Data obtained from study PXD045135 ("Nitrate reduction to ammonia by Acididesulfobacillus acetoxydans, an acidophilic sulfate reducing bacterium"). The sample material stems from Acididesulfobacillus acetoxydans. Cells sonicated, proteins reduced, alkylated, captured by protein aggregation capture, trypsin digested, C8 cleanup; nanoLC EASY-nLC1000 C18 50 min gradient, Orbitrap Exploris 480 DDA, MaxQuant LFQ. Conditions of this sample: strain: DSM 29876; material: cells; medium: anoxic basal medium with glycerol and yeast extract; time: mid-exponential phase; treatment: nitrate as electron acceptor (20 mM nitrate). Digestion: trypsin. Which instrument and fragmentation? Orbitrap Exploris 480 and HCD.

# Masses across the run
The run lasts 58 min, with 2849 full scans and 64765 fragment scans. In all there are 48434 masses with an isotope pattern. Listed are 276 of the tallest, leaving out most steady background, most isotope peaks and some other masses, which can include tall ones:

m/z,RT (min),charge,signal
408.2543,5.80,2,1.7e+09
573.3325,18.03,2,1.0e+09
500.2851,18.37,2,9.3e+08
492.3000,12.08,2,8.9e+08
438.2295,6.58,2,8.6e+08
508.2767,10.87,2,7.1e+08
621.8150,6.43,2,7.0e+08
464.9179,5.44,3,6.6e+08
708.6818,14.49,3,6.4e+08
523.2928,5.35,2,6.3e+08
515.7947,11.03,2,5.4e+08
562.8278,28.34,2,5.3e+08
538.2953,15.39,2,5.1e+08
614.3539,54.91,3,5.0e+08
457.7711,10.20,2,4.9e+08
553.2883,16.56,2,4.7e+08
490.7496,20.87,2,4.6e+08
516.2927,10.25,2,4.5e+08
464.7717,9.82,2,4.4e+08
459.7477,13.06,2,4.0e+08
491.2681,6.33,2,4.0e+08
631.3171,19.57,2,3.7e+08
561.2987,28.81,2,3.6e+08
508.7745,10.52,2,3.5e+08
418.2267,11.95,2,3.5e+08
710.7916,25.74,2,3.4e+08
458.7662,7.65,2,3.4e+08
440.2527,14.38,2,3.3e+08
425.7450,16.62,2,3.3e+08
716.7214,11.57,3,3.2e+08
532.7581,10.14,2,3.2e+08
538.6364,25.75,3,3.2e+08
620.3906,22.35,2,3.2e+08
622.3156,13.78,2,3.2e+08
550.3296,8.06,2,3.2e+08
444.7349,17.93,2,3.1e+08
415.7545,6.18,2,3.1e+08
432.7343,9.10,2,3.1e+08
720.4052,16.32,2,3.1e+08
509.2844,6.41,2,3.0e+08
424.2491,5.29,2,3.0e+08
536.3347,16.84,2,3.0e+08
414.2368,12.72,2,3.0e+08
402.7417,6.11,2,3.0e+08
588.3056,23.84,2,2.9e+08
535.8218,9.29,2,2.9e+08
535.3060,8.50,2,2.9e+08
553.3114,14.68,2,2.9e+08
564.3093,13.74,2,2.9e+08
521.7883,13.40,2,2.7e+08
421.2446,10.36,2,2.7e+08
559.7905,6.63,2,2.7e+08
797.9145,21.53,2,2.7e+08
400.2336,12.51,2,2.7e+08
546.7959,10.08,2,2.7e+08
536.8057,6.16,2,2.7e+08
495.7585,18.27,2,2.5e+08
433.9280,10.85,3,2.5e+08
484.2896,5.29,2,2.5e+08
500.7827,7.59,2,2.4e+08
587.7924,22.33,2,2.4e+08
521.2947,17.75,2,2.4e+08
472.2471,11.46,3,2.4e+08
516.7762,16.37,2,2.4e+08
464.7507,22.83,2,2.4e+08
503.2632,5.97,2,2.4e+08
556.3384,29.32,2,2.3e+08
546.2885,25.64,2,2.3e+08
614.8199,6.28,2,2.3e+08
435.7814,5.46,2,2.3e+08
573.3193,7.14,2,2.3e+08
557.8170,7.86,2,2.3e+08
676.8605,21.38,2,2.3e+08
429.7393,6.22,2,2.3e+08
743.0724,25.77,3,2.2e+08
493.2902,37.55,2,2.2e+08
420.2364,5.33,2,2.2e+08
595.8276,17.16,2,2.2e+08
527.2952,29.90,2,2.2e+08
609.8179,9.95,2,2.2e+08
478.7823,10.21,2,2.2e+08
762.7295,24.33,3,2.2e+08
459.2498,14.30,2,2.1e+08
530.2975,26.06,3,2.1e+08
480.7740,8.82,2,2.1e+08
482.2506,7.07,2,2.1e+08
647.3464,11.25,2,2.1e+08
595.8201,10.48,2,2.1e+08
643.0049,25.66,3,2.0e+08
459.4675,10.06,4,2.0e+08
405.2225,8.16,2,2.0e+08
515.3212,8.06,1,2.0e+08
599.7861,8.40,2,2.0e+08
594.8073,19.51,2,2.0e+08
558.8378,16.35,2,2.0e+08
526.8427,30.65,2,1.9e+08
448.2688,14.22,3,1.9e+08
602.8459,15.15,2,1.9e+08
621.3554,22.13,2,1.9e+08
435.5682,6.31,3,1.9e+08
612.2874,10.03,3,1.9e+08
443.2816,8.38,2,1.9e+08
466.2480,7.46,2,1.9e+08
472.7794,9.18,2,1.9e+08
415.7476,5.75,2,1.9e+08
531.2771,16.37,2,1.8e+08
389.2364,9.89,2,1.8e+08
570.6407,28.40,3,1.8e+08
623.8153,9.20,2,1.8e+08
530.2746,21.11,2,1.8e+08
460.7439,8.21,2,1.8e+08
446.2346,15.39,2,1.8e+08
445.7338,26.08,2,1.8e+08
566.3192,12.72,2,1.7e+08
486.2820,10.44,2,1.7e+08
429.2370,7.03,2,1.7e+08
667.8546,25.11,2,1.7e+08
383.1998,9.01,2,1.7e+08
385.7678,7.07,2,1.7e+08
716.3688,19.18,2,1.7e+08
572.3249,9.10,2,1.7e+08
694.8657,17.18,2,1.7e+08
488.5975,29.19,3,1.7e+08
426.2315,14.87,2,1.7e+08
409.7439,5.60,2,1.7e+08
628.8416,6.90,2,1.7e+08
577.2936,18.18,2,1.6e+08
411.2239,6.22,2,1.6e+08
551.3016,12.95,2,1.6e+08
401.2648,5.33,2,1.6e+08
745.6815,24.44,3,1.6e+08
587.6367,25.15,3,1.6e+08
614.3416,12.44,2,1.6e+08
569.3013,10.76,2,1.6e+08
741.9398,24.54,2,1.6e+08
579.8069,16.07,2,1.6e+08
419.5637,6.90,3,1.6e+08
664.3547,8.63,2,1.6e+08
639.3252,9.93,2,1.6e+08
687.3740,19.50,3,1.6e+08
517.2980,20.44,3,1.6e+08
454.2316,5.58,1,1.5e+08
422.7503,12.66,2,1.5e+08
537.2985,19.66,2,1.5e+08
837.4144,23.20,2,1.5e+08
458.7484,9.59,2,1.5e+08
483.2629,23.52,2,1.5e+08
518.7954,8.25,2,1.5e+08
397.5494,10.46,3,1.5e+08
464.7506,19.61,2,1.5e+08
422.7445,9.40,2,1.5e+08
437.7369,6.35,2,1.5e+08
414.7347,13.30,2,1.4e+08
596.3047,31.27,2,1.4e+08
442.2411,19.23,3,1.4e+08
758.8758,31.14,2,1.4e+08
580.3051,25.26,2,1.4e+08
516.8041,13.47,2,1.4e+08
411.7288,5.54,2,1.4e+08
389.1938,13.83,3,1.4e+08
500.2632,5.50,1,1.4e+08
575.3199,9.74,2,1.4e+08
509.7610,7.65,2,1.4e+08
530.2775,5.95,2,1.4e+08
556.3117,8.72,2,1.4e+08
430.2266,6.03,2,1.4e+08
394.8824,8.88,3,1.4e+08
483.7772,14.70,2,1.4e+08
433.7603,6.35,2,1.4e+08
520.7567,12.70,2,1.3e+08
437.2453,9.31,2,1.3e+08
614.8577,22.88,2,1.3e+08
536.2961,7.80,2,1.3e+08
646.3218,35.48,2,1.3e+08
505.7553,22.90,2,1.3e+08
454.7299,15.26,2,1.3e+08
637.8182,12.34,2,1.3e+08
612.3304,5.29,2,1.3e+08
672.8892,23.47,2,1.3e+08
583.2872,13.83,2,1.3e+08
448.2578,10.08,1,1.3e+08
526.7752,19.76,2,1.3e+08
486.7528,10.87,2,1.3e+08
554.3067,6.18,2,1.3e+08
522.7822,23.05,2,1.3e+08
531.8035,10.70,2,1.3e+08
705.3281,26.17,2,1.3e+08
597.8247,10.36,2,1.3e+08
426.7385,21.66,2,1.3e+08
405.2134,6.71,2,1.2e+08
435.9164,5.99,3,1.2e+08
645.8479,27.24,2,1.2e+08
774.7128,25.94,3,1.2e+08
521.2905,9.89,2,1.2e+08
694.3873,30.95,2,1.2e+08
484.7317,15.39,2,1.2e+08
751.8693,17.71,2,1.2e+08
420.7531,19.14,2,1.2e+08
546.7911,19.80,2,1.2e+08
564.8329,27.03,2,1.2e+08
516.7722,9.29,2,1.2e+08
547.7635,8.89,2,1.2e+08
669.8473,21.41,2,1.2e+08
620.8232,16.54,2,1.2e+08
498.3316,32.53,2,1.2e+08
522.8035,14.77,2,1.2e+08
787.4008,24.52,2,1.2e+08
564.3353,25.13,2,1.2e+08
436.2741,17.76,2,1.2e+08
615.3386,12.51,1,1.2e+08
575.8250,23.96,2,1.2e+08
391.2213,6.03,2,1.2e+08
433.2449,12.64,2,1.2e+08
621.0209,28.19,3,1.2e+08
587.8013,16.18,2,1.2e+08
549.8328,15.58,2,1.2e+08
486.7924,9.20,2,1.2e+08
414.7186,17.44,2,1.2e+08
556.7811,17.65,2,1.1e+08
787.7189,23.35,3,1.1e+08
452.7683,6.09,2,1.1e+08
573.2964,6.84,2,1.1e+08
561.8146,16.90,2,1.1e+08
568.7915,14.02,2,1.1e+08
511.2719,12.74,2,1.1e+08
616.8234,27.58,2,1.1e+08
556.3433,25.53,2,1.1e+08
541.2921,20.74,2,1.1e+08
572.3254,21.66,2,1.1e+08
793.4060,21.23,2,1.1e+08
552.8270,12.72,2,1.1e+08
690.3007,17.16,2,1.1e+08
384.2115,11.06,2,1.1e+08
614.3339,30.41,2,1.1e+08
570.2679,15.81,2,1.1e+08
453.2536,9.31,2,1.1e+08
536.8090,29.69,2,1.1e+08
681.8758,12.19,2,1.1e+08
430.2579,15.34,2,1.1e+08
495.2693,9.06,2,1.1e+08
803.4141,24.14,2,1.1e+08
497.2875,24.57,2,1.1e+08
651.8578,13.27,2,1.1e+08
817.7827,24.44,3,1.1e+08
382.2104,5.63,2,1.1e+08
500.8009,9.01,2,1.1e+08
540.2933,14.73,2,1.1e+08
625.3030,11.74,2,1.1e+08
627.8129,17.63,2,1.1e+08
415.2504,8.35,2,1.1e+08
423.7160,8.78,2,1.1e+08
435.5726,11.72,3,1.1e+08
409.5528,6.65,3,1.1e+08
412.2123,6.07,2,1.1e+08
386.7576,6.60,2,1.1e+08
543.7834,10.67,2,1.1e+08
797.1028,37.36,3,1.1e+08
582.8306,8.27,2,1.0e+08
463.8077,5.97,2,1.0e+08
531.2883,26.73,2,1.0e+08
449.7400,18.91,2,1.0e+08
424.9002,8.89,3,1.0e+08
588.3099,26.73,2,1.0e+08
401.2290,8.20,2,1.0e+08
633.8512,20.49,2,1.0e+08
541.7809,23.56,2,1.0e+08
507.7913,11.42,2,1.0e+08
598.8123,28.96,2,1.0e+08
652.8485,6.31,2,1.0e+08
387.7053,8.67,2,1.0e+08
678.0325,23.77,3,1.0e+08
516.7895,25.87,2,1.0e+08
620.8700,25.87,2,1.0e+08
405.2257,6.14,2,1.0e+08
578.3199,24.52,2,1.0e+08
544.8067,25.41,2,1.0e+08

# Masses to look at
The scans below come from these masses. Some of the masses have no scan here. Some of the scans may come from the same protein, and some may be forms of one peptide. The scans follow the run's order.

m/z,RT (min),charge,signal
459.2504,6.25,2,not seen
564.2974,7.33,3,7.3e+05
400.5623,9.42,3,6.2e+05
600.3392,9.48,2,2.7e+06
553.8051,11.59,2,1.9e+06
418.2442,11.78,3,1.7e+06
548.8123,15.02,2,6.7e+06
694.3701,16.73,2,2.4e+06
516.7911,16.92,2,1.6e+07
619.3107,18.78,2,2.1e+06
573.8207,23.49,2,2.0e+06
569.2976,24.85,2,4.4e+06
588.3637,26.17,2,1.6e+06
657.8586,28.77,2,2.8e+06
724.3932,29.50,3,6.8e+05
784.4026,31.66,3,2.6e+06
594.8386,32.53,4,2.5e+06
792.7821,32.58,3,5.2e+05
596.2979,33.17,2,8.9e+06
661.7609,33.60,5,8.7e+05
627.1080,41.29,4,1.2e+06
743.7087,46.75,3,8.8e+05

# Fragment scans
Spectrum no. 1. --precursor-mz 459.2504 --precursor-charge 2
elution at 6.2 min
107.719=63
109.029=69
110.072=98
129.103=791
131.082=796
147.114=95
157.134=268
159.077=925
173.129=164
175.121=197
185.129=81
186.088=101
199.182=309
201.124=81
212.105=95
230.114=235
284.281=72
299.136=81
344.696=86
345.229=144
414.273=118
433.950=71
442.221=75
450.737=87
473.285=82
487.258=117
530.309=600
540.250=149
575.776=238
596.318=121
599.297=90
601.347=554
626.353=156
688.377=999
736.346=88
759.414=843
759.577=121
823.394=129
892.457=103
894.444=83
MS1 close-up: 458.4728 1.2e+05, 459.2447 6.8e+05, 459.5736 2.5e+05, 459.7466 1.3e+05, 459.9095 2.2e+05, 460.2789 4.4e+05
Annotated peaks:
mz,ion
175.121,y1+ +R
345.229,y3+ +GL
473.285,y4+ +Q
530.309,y5+ +G
601.347,y6+ +A
688.377,y7+ +S
344.696,y7++
759.414,y8+ +A
159.077,b2+ +SA
230.114,b3+ +A
212.105,b3-H2O+
299.136,b4-H2O+
131.082,a2+
450.737,precursor-NH3++
186.088,internal-GQ
Suggested sequence: SAASAGQGLR
Conf.: fairly high, 90%

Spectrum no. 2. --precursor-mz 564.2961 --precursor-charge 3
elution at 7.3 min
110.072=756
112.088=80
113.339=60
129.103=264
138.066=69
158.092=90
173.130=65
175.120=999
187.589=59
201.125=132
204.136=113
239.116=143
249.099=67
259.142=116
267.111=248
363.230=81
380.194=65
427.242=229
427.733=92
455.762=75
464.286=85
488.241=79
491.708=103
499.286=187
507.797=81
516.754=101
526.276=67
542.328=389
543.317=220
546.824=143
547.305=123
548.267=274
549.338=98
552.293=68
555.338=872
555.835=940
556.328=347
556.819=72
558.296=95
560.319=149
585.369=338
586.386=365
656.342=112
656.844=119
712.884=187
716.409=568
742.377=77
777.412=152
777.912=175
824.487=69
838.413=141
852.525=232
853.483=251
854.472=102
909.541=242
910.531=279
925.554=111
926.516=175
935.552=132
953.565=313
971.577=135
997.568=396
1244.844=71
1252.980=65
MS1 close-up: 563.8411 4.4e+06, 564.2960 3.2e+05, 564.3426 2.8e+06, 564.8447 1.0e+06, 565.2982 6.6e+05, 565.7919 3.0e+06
Annotated peaks:
mz,ion
175.120,y1+ +R
560.319,y5+
716.409,y7+ +GV
853.483,y8+ +H
427.242,y8++
656.342,y13++
712.884,y14++ +I
777.412,y15++ +E
267.111,b2+ +HE
380.194,b3+ +I
838.413,b8+
488.241,b9++ +H
516.754,b10++ +G
158.092,y1-NH3+
249.099,b2-H2O+
239.116,a2+
558.296,precursor-H2O+++
110.072,H immonium
112.088,R-NH3 immonium
656.844,y13++ M+1
777.912,y15++ M+1
Suggested sequence: HEITQGTAHGVTQGVR
Conf.: high, 99%

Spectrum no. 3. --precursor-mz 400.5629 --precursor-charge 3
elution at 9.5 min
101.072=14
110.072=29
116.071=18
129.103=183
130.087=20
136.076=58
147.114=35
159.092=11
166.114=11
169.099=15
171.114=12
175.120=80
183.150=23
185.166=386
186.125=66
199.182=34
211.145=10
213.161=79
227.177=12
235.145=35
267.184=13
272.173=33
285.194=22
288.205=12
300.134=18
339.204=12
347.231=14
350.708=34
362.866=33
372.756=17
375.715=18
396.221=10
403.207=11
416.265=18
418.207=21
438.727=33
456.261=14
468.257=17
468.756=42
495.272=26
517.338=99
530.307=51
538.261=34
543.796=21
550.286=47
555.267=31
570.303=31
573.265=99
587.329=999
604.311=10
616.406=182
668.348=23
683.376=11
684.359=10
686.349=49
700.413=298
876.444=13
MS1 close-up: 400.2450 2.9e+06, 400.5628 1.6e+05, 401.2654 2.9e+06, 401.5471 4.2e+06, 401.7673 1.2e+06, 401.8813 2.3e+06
Annotated peaks:
mz,ion
175.120,y1+ +R
418.207,y4+ +GGE
555.267,y5+ +H
668.348,y6+ +L
403.207,y7++ +H
876.444,y8+ +A
438.727,y8++
495.272,y9++ +L
543.796,y10++ +P
362.866,y10+++
211.145,b2+ +IP
183.150,a2+
110.072,H immonium
Suggested sequence: IPLAHLHGGER
Conf.: fairly high, 90%
Looks chimeric with: VLGNQIR (2+, m/z 400.25): b2+ 213.161, y2+ 288.205, y3+ 416.265, y4+ 530.307, y5+ 587.329, y6+ 700.413

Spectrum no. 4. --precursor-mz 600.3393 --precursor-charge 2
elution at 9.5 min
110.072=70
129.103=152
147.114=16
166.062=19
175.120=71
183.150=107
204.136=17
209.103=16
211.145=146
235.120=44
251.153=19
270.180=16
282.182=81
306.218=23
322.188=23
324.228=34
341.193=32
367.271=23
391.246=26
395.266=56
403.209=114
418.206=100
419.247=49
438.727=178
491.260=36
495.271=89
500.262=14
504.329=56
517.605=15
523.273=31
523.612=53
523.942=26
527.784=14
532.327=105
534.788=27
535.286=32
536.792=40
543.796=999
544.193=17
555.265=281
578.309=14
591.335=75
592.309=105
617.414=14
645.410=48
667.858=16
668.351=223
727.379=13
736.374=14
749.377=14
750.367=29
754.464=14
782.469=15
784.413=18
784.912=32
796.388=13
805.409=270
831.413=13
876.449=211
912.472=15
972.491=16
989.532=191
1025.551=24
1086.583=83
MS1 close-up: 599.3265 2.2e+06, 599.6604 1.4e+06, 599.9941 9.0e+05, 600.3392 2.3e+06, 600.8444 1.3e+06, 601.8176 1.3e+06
The same neutral mass as scan 3, at another charge and at about the same time. Recurring here: scan 3's y4+, y5+, y6+, y7++, y8+, y8++, y9++ and y10++.
Annotated peaks:
mz,ion
175.120,y1+ +R
418.206,y4+ +GGE
555.265,y5+ +H
668.351,y6+ +L
805.409,y7+ +H
403.209,y7++
876.449,y8+ +A
438.727,y8++
989.532,y9+ +L
495.271,y9++
1086.583,y10+ +P
543.796,y10++
211.145,b2+ +IP
324.228,b3+ +L
395.266,b4+ +A
532.327,b5+ +H
645.410,b6+ +L
782.469,b7+ +H
1025.551,b10+ +GGE
534.788,y10-H2O++
535.286,y10-NH3++
306.218,b3-H2O+
183.150,a2+
367.271,a4+
504.329,a5+
617.414,a6+
591.335,precursor-H2O++
209.103,internal-AH
251.153,internal-HL
282.182,internal-PLA
322.188,internal-LAH
110.072,H immonium
Suggested sequence: IPLAHLHGGER
Conf.: high, 99%

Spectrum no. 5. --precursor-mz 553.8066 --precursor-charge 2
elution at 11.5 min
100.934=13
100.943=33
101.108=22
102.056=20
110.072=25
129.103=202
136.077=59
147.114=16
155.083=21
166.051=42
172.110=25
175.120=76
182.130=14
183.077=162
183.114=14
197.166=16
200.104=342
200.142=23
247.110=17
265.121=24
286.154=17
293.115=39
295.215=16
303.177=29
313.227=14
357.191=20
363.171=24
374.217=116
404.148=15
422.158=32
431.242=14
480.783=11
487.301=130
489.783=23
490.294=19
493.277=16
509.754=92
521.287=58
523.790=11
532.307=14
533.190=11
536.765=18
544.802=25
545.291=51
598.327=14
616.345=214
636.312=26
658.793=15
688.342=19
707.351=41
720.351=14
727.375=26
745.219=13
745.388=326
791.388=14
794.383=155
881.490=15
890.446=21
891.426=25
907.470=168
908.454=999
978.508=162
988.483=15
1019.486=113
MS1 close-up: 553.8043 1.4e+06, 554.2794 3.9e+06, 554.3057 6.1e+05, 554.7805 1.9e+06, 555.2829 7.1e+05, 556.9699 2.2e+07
Annotated peaks:
mz,ion
175.120,y1+ +R
374.217,y3+ +QA
521.287,y4+ +F
636.312,y5+ +D
707.351,y6+ +A
794.383,y7+ +S
907.470,y8+ +L
978.508,y9+ +A
200.142,b2+ +KA
313.227,b3+ +L
357.191,y3-NH3+
890.446,y8-NH3+
182.130,b2-H2O+
183.114,b2-NH3+
295.215,b3-H2O+
101.108,a1+
544.802,precursor-H2O++
545.291,precursor-NH3++
Suggested sequence: KALSADFQAR
Conf.: high, 98%

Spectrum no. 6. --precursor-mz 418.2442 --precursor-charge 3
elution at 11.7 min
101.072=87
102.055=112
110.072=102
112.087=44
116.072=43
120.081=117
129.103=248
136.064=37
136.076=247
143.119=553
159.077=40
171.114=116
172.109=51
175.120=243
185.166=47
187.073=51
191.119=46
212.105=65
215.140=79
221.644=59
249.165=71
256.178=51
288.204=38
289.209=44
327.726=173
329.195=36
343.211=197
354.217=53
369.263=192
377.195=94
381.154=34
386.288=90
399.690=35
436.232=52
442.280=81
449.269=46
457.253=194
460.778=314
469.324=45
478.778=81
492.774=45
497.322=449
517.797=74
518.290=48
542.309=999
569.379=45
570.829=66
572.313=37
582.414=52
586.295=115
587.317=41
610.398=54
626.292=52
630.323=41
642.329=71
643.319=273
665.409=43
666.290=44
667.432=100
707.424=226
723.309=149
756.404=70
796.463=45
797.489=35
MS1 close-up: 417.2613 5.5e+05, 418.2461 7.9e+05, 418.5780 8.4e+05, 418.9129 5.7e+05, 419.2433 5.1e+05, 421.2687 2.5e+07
Annotated peaks:
mz,ion
175.120,y1+ +R
343.211,y3+ +PA
172.109,y3++
457.253,y4+ +N
586.295,y5+ +E
643.319,y6+ +G
756.404,y7+ +L
256.178,b2+ +RV
369.263,b3+ +I
497.322,b4+ +Q
249.165,b4++
667.432,b6+ +LG
626.292,y6-NH3+
120.081,b2-NH3++
469.324,a4+
101.072,Q immonium
102.055,E immonium
112.087,R-NH3 immonium
Suggested sequence: RVIQLGENPAR
Conf.: high, 99%

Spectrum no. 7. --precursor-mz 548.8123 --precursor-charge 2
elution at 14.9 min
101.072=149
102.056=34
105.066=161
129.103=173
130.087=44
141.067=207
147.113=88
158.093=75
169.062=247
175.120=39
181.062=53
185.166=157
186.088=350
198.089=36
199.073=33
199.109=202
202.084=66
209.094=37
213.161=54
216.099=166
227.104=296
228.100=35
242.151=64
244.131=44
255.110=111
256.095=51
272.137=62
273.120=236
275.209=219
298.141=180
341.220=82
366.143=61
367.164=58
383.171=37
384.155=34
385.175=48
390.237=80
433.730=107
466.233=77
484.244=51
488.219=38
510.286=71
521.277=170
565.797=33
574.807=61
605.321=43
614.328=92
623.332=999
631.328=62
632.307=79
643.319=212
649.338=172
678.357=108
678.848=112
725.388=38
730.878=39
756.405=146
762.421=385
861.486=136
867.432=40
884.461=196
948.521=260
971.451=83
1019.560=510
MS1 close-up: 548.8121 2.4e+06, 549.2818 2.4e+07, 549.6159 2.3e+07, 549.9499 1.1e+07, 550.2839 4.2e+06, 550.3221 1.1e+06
Relative to scan 6, the neutral mass is about 156.10 Da lighter. Recurring here: that scan's y1+, y6+ and y7+. Moved by the same mass: scan 6's b3+ to 213.161 (b2+ here), b4+ to 341.220 (b3+ here).
Annotated peaks:
mz,ion
175.120,y1+ +R
643.319,y6+
756.405,y7+ +L
884.461,y8+ +Q
213.161,b2+ +VI
341.220,b3+ +Q
158.093,y1-NH3+
867.432,y8-NH3+
433.730,y8-H2O++
185.166,a2+
101.072,Q immonium
102.056,E immonium
Suggested sequence: VIQLGENPAR
Conf.: fairly high, 90%
Looks chimeric with: ANSQPEASVLQMDKK (3+, m/z 549.28): y1+ 147.113, b2+ 186.088, b3+ 273.120, y2+ 275.209, y3+ 390.237, y4+ 521.277, y5+ 649.338, y6+ 762.421, y7+ 861.486, y8+ 948.521, y9+ 1019.560

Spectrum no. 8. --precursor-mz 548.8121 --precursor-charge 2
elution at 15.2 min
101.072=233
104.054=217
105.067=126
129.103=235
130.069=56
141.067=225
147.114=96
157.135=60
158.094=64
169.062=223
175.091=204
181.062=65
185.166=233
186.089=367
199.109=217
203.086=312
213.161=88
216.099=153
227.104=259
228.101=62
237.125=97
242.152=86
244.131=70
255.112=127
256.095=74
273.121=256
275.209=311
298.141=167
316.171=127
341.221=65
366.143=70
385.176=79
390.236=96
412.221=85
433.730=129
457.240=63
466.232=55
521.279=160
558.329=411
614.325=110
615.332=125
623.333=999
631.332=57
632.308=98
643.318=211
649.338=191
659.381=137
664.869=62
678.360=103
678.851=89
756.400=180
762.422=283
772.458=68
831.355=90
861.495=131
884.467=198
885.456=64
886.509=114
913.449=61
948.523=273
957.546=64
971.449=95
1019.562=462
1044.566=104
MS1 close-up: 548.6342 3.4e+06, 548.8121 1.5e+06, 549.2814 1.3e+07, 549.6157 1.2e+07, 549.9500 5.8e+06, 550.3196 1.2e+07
The same precursor as scan 7 and at about the same time. Recurring here: scan 7's b2+, b3+, y6+, y7+ and y8+.
Annotated peaks:
mz,ion
643.318,y6+
756.400,y7+ +L
884.467,y8+ +Q
213.161,b2+ +VI
341.221,b3+ +Q
158.094,y1-NH3+
433.730,y8-H2O++
623.333,b6-NH3+
185.166,a2+
101.072,Q immonium
Suggested sequence: VIQLGENPAR
Conf.: fairly high, 90%
Looks chimeric with: ANSQPEASVLQMDKK (3+, m/z 549.28): y1+ 147.114, b2+ 186.089, b3+ 273.121, y2+ 275.209, y3+ 390.236, y4+ 521.279, y5+ 649.338, y6+ 762.422, y7+ 861.495, y8+ 948.523, y9+ 1019.562

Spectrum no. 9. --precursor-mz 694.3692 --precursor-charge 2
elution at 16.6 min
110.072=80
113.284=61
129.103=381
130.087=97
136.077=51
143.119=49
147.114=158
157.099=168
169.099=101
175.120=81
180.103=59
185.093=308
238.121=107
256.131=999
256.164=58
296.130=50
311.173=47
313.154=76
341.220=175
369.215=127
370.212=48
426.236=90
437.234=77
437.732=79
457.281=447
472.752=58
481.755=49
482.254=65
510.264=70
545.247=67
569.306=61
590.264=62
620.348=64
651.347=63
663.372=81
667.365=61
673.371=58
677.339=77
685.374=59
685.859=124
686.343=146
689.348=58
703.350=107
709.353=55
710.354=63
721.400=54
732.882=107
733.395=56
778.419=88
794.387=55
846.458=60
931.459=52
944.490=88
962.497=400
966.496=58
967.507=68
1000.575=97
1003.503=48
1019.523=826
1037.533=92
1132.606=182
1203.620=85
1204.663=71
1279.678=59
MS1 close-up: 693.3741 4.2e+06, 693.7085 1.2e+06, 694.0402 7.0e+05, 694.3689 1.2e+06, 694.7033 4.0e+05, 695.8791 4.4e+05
Annotated peaks:
mz,ion
147.114,y1+ +K
457.281,y4+ +PNV
620.348,y5+ +Y
721.400,y6+ +T
778.419,y7+ +G
962.497,y9+ +PS
481.755,y9++
1019.523,y10+ +G
510.264,y10++
1132.606,y11+ +I
185.093,b2+ +SP
256.131,b3+ +A
369.215,b4+ +I
426.236,b5+ +G
931.459,b10+
129.103,y1-H2O+
130.087,y1-NH3+
944.490,y9-H2O+
472.752,y9-H2O++
238.121,b3-H2O+
157.099,a2+
341.220,a4+
685.374,precursor-H2O++
685.859,precursor-NH3++
169.099,internal-PA
311.173,internal-PNV
136.077,Y immonium
Suggested sequence: SPAIGPSGTYPNVK
Conf.: high, 99%
Looks chimeric with: M[Oxidation]NKAELVAAVAEKTDMSKK (3+, m/z 694.03): b5+ 590.264, b6+ 703.350, y8+ 966.496, y9+ 1037.533

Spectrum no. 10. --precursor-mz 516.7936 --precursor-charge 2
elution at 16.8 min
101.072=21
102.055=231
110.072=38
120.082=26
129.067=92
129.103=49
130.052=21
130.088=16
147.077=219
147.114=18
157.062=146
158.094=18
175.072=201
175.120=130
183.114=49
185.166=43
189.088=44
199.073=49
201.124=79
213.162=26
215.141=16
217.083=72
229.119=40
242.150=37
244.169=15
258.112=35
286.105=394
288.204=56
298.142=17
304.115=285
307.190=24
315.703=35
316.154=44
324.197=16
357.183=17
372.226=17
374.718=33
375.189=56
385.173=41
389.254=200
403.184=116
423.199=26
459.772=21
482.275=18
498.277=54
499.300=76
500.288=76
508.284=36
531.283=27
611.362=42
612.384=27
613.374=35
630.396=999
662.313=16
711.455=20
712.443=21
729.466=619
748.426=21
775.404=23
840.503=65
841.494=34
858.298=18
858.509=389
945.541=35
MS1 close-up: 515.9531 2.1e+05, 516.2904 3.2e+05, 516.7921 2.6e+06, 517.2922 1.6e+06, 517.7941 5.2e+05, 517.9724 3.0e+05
Annotated peaks:
mz,ion
175.120,y1+ +R
288.204,y2+ +L
389.254,y3+ +T
630.396,y5+ +LQ
315.703,y5++
729.466,y6+ +V
858.509,y7+ +E
945.541,y8+ +S
175.072,b2+ +SS
304.115,b3+ +E
403.184,b4+ +V
158.094,y1-NH3+
372.226,y3-NH3+
499.300,y4-H2O+
500.288,y4-NH3+
612.384,y5-H2O+
613.374,y5-NH3+
307.190,y5-NH3++
711.455,y6-H2O+
712.443,y6-NH3+
840.503,y7-H2O+
157.062,b2-H2O+
286.105,b3-H2O+
385.173,b4-H2O+
147.077,a2+
375.189,a4+
185.166,internal-VL-CO
189.088,internal-SE-CO
199.073,internal-SE-H2O
201.124,internal-EV-CO
213.162,internal-VL
215.141,internal-TL
217.083,internal-SE
229.119,internal-EV
242.150,internal-LQ
298.142,internal-SEV-H2O
316.154,internal-SEV
101.072,Q immonium
102.055,E immonium
Suggested sequence: SSEVLQTLR
Conf.: high, 99%

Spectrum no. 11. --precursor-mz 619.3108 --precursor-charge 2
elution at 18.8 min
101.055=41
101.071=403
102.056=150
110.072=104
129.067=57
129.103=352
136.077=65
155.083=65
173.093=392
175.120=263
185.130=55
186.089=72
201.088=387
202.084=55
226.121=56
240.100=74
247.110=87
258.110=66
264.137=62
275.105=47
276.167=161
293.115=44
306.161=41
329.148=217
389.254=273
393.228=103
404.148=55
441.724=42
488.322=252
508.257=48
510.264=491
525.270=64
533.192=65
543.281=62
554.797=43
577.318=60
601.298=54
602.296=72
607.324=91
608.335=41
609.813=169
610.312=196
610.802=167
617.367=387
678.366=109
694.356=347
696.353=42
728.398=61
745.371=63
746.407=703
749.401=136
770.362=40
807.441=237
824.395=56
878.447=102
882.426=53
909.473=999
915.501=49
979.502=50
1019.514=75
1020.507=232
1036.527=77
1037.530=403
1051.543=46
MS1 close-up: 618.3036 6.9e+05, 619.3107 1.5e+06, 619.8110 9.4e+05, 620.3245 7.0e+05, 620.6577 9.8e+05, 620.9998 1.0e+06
Annotated peaks:
mz,ion
175.120,y1+ +R
276.167,y2+ +T
389.254,y3+ +L
488.322,y4+ +V
617.367,y5+ +E
746.407,y6+ +E
909.473,y7+ +Y
1037.530,y8+ +Q
201.088,b2+ +AE
329.148,b3+ +Q
728.398,y6-H2O+
1019.514,y8-H2O+
1020.507,y8-NH3+
510.264,y8-H2O++
173.093,a2+
610.802,precursor-NH3++
240.100,internal-EQ-H2O
258.110,internal-EQ
275.105,internal-YE-H2O
293.115,internal-YE
101.071,Q immonium
102.056,E immonium
136.077,Y immonium
Suggested sequence: AEQYEEVLTR
Conf.: high, 99%
Looks chimeric with: EGDKLSVDFAR (2+, m/z 618.82): y3+ 393.228, y4+ 508.257, b5+ 543.281, y5+ 607.324, y6+ 694.356, y7+ 807.441

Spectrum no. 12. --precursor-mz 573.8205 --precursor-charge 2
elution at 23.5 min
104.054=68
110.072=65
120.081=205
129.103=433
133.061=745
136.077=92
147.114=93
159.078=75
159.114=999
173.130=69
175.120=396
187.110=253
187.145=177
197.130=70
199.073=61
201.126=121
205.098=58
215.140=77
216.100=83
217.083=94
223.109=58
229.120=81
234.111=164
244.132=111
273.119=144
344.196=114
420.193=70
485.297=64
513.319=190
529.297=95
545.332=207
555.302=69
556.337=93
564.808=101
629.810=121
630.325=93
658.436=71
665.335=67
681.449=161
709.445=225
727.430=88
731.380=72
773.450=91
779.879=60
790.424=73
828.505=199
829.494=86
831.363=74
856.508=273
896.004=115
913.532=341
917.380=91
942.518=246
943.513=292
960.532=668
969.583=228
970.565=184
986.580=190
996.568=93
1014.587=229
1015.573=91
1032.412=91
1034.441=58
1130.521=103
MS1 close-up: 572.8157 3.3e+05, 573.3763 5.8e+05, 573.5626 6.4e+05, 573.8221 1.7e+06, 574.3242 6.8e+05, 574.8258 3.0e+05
Annotated peaks:
mz,ion
133.061,y1+ +N
234.111,y2+ +T
790.424,y7+
960.532,y9+ +GL
187.110,b2+ +SV
244.132,b3+ +G
513.319,b5+ +LR
709.445,b7+ +PV
856.508,b8+ +F
913.532,b9+ +G
1014.587,b10+ +T
216.100,y2-H2O+
217.083,y2-NH3+
273.119,y3-H2O+
420.193,y4-H2O+
942.518,y9-H2O+
943.513,y9-NH3+
996.568,b10-H2O+
159.114,a2+
681.449,a7+
564.808,precursor-H2O++
159.078,internal-GT
197.130,internal-PV
205.098,internal-FG
120.081,F immonium
Suggested sequence: SVGLRPVFGTN
Conf.: high, 99%

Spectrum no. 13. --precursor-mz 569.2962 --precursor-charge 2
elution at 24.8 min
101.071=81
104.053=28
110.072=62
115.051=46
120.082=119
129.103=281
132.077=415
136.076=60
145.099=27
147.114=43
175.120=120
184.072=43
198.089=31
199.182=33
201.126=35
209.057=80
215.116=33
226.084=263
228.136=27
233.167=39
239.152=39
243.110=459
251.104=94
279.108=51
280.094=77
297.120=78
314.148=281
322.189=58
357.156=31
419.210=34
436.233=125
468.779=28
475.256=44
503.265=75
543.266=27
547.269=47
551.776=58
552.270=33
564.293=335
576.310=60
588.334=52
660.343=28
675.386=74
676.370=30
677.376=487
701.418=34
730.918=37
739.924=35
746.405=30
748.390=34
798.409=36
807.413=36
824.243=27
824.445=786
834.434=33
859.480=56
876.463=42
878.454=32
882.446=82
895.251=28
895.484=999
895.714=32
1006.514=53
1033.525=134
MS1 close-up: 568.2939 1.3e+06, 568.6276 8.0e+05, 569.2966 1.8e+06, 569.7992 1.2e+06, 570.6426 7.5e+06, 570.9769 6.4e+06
Annotated peaks:
mz,ion
175.120,y1+ +R
322.189,y2+ +F
436.233,y3+ +N
564.293,y4+ +Q
677.376,y5+ +L
824.445,y6+ +F
895.484,y7+ +A
243.110,b2+ +NQ
314.148,b3+ +A
419.210,y3-NH3+
547.269,y4-NH3+
807.413,y6-NH3+
878.454,y7-NH3+
1006.514,y8-NH3+
226.084,b2-NH3+
297.120,b3-NH3+
215.116,a2+
503.265,internal-FLQN
101.071,Q immonium
120.082,F immonium
Suggested sequence: NQAFLQNFR
Conf.: high, 99%

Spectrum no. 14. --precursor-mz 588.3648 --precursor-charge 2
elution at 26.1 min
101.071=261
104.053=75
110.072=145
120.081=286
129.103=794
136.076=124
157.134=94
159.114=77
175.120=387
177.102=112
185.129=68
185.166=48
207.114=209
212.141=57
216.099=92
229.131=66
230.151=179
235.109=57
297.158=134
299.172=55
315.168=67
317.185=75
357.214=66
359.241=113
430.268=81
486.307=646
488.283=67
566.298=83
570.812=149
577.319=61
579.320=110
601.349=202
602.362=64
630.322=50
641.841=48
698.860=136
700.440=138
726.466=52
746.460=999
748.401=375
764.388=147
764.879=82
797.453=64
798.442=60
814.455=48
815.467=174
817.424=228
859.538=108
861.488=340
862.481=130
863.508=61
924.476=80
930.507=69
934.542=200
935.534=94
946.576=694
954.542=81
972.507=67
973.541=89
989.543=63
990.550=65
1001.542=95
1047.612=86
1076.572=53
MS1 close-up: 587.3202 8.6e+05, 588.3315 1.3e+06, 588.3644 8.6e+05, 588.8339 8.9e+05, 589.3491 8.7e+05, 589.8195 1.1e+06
Annotated peaks:
mz,ion
175.120,y1+ +R
746.460,y6+
859.538,y7+ +I
946.576,y8+ +S
230.151,b2+ +TK
317.185,b3+ +S
430.268,b4+ +I
212.141,b2-H2O+
299.172,b3-H2O+
120.081,F immonium
Suggested sequence: TKSIPLFTLR
Conf.: medium, 70%

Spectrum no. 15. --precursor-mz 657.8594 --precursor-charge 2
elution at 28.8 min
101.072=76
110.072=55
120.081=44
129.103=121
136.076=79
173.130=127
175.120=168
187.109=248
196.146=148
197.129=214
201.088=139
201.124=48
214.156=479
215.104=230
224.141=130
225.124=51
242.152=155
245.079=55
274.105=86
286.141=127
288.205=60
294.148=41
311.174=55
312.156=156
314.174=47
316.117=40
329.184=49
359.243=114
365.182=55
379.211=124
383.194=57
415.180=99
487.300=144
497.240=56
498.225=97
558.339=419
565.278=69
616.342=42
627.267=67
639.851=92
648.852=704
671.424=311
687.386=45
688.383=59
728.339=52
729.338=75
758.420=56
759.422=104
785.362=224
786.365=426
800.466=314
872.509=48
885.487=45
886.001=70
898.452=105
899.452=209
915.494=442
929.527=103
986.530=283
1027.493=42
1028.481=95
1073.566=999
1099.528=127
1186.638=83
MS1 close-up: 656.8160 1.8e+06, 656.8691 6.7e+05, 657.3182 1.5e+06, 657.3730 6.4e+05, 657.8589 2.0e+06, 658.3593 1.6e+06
Annotated peaks:
mz,ion
175.120,y1+ +R
288.205,y2+ +L
359.243,y3+ +A
487.300,y4+ +Q
558.339,y5+ +A
671.424,y6+ +L
800.466,y7+ +E
915.494,y8+ +D
986.530,y9+ +A
1073.566,y10+ +S
242.152,b2+ +QL
329.184,b3+ +S
224.141,b2-H2O+
225.124,b2-NH3+
311.174,b3-H2O+
312.156,b3-NH3+
383.194,b4-NH3+
497.240,b5-H2O+
498.225,b5-NH3+
627.267,b6-NH3+
101.072,a1+
214.156,a2+
648.852,precursor-H2O++
173.130,internal-LS-CO
201.124,internal-LS
245.079,internal-DE
274.105,internal-SAD
314.174,internal-ELA
316.117,internal-ADE
Suggested sequence: QLSADELAQALR
Conf.: high, 99%
Looks chimeric with: DVAELGYADFGR (2+, m/z 656.82): b2+ 215.104, b3+ 286.141, y3+ 379.211, y5+ 565.278, y6+ 728.339, y7+ 785.362, y8+ 898.452, y9+ 1027.493

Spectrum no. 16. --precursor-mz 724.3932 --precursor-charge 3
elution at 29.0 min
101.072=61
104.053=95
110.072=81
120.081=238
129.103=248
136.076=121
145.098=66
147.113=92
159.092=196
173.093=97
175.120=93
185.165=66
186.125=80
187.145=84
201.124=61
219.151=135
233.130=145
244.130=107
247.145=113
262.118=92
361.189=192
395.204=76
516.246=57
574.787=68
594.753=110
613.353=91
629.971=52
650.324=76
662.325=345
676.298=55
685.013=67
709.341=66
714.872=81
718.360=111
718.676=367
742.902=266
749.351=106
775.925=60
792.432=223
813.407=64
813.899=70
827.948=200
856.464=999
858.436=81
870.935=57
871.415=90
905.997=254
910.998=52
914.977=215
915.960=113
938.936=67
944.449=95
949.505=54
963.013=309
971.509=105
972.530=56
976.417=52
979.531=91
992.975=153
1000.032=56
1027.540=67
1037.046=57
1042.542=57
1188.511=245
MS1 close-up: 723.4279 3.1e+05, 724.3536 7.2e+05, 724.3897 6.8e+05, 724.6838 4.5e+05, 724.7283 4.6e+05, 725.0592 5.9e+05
Annotated peaks:
mz,ion
175.120,y1+ +R
613.353,y10++
742.902,y13++ +GSD
792.432,y14++ +V
827.948,y15++ +A
856.464,y16++ +G
905.997,y17++ +V
963.013,y18++ +N
247.145,b2+ +VF
361.189,b3+ +N
1027.540,y19-H2O++
219.151,a2+
244.130,internal-VGS
101.072,Q immonium
120.081,F immonium
Suggested sequence: VFNVGAVGSDNIRPQELLSR
Conf.: fairly high, 90%

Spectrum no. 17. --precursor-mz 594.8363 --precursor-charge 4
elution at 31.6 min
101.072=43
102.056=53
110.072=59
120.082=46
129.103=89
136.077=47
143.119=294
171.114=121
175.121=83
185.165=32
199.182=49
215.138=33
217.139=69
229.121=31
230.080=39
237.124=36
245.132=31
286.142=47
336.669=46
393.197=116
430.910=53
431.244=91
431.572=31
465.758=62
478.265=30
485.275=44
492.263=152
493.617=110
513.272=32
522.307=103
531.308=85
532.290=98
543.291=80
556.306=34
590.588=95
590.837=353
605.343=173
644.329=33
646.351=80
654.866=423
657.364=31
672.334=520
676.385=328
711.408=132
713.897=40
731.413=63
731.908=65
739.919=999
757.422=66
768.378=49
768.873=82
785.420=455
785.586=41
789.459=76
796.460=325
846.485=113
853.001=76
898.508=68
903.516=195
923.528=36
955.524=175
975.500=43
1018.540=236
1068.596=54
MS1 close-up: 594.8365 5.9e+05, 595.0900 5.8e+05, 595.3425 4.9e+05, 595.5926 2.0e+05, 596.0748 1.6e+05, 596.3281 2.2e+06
Annotated peaks:
mz,ion
175.121,y1+ +R
532.290,y4+ +PPY
465.758,y7++ +LER
522.307,y8++ +L
590.837,y9++ +H
654.866,y10++ +Q
711.408,y11++ +I
739.919,y12++ +G
493.617,y12+++
796.460,y13++ +L
531.308,y13+++
853.001,y14++ +L
543.291,b5+
672.334,b6+ +E
336.669,b6++
785.420,b7+ +L
898.508,b8+ +L
955.524,b9+ +G
478.265,b9++
1068.596,b10+ +I
646.351,y10-NH3++
731.413,y12-NH3++
757.422,a7+
590.588,precursor-NH3++++
101.072,Q immonium
102.056,E immonium
110.072,H immonium
136.077,Y immonium
731.908,y12-NH3++ M+1
Suggested sequence: VRDTAELLGIQHLLERPPYR
Conf.: high, 99%
Looks chimeric with: GLDGGLALVMSR (2+, m/z 594.83): b2+ 171.114, b3+ 286.142, y3+ 393.197, y4+ 492.263, b6+ 513.272, y5+ 605.343, y6+ 676.385, y8+ 846.485, y9+ 903.516, y10+ 1018.540

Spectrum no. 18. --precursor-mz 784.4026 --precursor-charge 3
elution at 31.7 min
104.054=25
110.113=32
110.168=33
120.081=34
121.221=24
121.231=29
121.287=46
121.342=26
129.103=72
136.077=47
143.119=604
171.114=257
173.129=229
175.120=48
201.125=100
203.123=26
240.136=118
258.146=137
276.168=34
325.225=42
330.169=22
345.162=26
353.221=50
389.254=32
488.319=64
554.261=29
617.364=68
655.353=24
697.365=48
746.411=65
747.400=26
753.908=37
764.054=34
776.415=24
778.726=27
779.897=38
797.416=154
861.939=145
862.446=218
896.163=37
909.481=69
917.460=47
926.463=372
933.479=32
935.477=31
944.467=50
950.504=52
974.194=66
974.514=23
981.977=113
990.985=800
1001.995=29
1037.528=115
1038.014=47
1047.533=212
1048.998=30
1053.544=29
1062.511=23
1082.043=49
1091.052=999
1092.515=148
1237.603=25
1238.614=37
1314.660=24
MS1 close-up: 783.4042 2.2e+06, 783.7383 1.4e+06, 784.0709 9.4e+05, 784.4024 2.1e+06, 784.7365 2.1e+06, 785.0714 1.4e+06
Against scan 11, the neutral mass is about 1113.58 Da heavier. The peaks in common include that scan's y1+, y2+, y3+, y4+, y5+, y6+, y7+ and y8+. Shifted by that mass: that scan's b2+ to 1314.660 (b12+ here).
Annotated peaks:
mz,ion
175.120,y1+ +R
276.168,y2+ +T
389.254,y3+ +L
488.319,y4+ +V
617.364,y5+ +E
746.411,y6+ +E
909.481,y7+ +Y
1037.528,y8+ +Q
1237.603,y10+ +AE
697.365,y11++ +R
753.908,y12++ +L
797.416,y13++ +S
861.939,y14++ +E
926.463,y15++ +E
990.985,y16++ +E
1047.533,y17++ +I
1091.052,y18++ +S
171.114,b2+ +AV
258.146,b3+ +S
1314.660,b12+
981.977,b17++
917.460,y15-H2O++
1082.043,y18-H2O++
240.136,b3-H2O+
353.221,b4-H2O+
143.119,a2+
778.726,precursor-NH3+++
173.129,internal-SI-CO
201.125,internal-SI
330.169,internal-SIE
136.077,Y immonium
862.446,y14++ M+1
1238.614,y10+ M+1
Suggested sequence: AVSIEEESLRAEQYEEVLTR
Conf.: high, 99%

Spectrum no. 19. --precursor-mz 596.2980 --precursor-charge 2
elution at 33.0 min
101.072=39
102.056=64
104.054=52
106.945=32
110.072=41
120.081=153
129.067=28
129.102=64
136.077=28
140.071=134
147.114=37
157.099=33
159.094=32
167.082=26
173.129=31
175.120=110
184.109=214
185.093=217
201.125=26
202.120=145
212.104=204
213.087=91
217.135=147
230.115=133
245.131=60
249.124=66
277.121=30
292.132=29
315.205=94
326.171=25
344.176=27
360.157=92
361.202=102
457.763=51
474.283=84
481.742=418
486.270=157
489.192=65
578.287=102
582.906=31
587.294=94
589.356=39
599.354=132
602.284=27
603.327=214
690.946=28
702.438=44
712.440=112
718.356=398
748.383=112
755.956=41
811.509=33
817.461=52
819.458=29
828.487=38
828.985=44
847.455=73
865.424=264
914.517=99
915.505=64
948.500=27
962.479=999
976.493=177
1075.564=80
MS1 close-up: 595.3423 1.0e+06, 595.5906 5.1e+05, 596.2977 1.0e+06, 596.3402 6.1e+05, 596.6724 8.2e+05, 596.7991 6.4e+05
Annotated peaks:
mz,ion
175.120,y1+ +R
361.202,y2+ +W
474.283,y3+ +I
603.327,y4+ +E
718.356,y5+ +D
865.424,y6+ +F
962.479,y7+ +P
481.742,y7++
230.115,b2+ +QT
344.176,y2-NH3+
212.104,b2-H2O+
213.087,b2-NH3+
101.072,a1+
202.120,a2+
587.294,precursor-H2O++
217.135,internal-PF-CO
245.131,internal-PF
360.157,internal-PFD
602.284,internal-PFDEI
102.056,E immonium
120.081,F immonium
159.094,W immonium
Suggested sequence: QTPFDEIWR
Conf.: high, 99%
Looks chimeric with: FFRPAEVEVLLGNPAK (3+, m/z 596.34): y1+ 147.114, y3+ 315.205, y5+ 486.270, y6+ 599.354, y7+ 712.440, b6+ 748.383, y8+ 811.509, b7+ 847.455, b8+ 976.493, b9+ 1075.564

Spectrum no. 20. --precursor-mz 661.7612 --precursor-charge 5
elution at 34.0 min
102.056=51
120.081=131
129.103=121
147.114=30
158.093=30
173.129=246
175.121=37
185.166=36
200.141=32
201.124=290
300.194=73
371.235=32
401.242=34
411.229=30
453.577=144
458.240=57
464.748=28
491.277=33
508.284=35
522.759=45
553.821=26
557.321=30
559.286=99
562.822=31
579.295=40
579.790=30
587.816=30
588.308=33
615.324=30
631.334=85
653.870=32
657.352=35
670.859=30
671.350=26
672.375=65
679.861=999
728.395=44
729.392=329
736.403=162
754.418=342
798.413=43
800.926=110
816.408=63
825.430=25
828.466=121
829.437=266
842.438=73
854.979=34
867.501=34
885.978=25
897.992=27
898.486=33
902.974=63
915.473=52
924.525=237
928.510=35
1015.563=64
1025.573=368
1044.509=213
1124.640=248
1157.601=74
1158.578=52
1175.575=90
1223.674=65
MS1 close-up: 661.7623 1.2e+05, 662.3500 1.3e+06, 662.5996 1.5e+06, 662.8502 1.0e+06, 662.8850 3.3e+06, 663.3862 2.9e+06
Annotated peaks: none
Suggested sequence: not identified

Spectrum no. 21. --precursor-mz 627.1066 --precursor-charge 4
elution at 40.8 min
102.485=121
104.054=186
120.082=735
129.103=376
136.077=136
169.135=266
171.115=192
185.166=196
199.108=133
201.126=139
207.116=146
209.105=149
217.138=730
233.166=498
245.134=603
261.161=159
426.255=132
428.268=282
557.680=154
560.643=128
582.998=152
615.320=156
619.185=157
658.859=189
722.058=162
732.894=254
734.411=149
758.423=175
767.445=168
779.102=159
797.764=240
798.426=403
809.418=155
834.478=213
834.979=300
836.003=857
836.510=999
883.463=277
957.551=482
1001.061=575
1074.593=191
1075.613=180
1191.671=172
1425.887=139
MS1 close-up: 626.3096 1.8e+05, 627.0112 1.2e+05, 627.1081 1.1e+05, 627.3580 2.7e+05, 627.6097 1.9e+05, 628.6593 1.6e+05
Annotated peaks:
mz,ion
767.445,y7+
1191.671,y11+
836.003,y15++
557.680,y15+++
957.551,y18++ +GGE
1001.061,y19++ +S
1074.593,y20++ +F
245.134,b2+ +IM
129.103,y1-H2O+
201.126,y2-NH3+
217.138,a2+
171.115,internal-VA
209.105,internal-AH
233.166,internal-IF-CO
261.161,internal-IF
104.054,M immonium
120.082,F immonium
836.510,y15++ M+1
Suggested sequence: IMIFSGGEPLLRPDIVELVAHAK
Conf.: fairly high, 90%

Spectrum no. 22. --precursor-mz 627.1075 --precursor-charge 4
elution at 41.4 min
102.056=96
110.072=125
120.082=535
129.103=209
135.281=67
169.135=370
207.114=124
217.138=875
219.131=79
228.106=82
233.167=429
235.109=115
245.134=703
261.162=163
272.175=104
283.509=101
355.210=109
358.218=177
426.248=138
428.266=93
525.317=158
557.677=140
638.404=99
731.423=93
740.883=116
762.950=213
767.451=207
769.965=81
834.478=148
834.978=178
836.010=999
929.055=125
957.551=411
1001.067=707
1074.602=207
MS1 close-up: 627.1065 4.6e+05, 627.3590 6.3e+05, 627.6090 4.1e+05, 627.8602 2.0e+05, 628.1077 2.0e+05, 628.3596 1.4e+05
Same precursor as scan 21. Shared peaks include that scan's b2+, y7+, y15++, y15+++, y18++, y19++ and y20++.
Annotated peaks:
mz,ion
355.210,y3+ +HAK
426.248,y4+ +A
525.317,y5+ +V
638.404,y6+ +L
767.451,y7+ +E
836.010,y15++
557.677,y15+++
929.055,y17++ +GE
957.551,y18++ +G
1001.067,y19++ +S
1074.602,y20++ +F
245.134,b2+ +IM
358.218,b3+ +I
129.103,y1-H2O+
217.138,a2+
207.114,internal-FS-CO
233.167,internal-IF-CO
235.109,internal-FS
261.162,internal-IF
102.056,E immonium
110.072,H immonium
120.082,F immonium
Suggested sequence: IMIFSGGEPLLRPDIVELVAHAK
Conf.: fairly high, 90%

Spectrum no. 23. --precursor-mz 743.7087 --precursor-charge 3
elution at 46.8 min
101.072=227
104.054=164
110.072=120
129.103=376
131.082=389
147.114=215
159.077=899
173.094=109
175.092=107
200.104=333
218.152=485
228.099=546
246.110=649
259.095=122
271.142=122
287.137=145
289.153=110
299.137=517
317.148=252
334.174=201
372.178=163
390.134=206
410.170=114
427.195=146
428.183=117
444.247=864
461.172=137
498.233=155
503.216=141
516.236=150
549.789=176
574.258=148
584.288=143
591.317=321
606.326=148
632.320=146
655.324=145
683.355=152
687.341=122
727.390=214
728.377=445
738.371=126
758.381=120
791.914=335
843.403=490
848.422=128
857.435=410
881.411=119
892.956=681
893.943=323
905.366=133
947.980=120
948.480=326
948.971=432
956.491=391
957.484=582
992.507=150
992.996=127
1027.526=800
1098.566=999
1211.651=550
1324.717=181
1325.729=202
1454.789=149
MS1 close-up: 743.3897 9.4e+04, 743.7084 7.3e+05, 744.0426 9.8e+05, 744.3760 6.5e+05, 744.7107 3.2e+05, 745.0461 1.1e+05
Annotated peaks:
mz,ion
147.114,y1+ +K
218.152,y2+ +A
444.247,y4+ +PE
591.317,y5+ +F
728.377,y6+ +H
843.403,y7+ +D
956.491,y8+ +L
1027.526,y9+ +A
1098.566,y10+ +A
549.789,y10++
1211.651,y11+ +L
606.326,y11++
1324.717,y12+ +L
727.390,y13++ +E
791.914,y14++ +E
857.435,y15++ +M
892.956,y16++ +A
992.507,y18++ +AQ
159.077,b2+ +TG
246.110,b3+ +S
317.148,b4+ +A
516.236,b6+ +QA
905.366,b9+ +MEE
129.103,y1-H2O+
848.422,y15-H2O++
947.980,y17-H2O++
948.480,y17-NH3++
228.099,b3-H2O+
299.137,b4-H2O+
427.195,b5-H2O+
428.183,b5-NH3+
498.233,b6-H2O+
131.082,a2+
289.153,a4+
200.104,internal-AQ
259.095,internal-EE
271.142,internal-AQA
287.137,internal-SAQ
372.178,internal-EEL
390.134,internal-MEE
461.172,internal-AMEE
503.216,internal-MEEL
101.072,Q immonium
104.054,M immonium
110.072,H immonium
1325.729,y12+ M+1
Suggested sequence: TGSAQAMEELLAALDHFPEAK
Conf.: high, 99%

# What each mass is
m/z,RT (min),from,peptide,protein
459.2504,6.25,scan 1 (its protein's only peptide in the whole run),SAASAGQGLR,ComEC/Rec2-related protein (A0A8S0WV48) (rests on one peptide)
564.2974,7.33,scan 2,HEITQGTAHGVTQGVR,Exo-alpha-sialidase (A0A8S0Y4R9)
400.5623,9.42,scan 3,IPLAHLHGGER,Exo-alpha-sialidase (A0A8S0Y4R9)
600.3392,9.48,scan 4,IPLAHLHGGER,Exo-alpha-sialidase (A0A8S0Y4R9)
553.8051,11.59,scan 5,KALSADFQAR,Exo-alpha-sialidase (A0A8S0Y4R9)
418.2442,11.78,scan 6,RVIQLGENPAR,Exo-alpha-sialidase (A0A8S0Y4R9)
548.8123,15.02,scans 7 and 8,VIQLGENPAR,Exo-alpha-sialidase (A0A8S0Y4R9)
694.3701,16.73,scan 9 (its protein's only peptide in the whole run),SPAIGPSGTYPNVK,"4Fe-4S ferredoxin-type, iron-sulphur binding domain protein (A0A8S0VY05) (rests on one peptide)"
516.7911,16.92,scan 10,SSEVLQTLR,Coenzyme PQQ synthesis protein E (A0A8S0VXB5)
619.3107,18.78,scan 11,AEQYEEVLTR,Coenzyme PQQ synthesis protein E (A0A8S0VXB5)
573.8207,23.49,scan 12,SVGLRPVFGTN,Coenzyme PQQ synthesis protein E (A0A8S0VXB5)
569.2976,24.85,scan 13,NQAFLQNFR,ABC transporter (A0A8S0X4A8)
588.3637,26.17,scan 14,TKSIPLFTLR (uncertain),"ABC transporter (A0A8S0X4A8), if the peptide is right"
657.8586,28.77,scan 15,QLSADELAQALR,Ferritin-related protein (A0A8S0Y240)
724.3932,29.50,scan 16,VFNVGAVGSDNIRPQELLSR,Exo-alpha-sialidase (A0A8S0Y4R9)
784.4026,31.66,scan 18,AVSIEEESLRAEQYEEVLTR,Coenzyme PQQ synthesis protein E (A0A8S0VXB5)
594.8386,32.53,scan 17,VRDTAELLGIQHLLERPPYR,ABC transporter (A0A8S0X4A8)
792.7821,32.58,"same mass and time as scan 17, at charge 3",VRDTAELLGIQHLLERPPYR,ABC transporter (A0A8S0X4A8)
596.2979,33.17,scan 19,QTPFDEIWR,Coenzyme PQQ synthesis protein E (A0A8S0VXB5)
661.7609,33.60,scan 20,unassigned,-
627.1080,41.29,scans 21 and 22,IMIFSGGEPLLRPDIVELVAHAK,Coenzyme PQQ synthesis protein E (A0A8S0VXB5)
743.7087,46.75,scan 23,TGSAQAMEELLAALDHFPEAK,Exo-alpha-sialidase (A0A8S0Y4R9)

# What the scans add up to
- Scans 2, 3, 4, 5, 6, 7, 8, 16 and 23: 7 peptides of Exo-alpha-sialidase (DEACI_2063, A0A8S0Y4R9). These scans cover residues 123-133, 163-193, 221-241, 342-351 and 389-404 of its 463 residues.
- Scans 10, 11, 12, 18, 19, 21 and 22: 6 peptides of Coenzyme PQQ synthesis protein E (DEACI_2421, A0A8S0VXB5). These scans cover residues 49-82, 181-200 and 267-284 of its 331 residues.
- Scans 13 and 17: 2 peptides of ABC transporter (DEACI_1323, A0A8S0X4A8). These scans cover residues 79-87 and 128-147 of its 263 residues. Scan 14 may belong here too.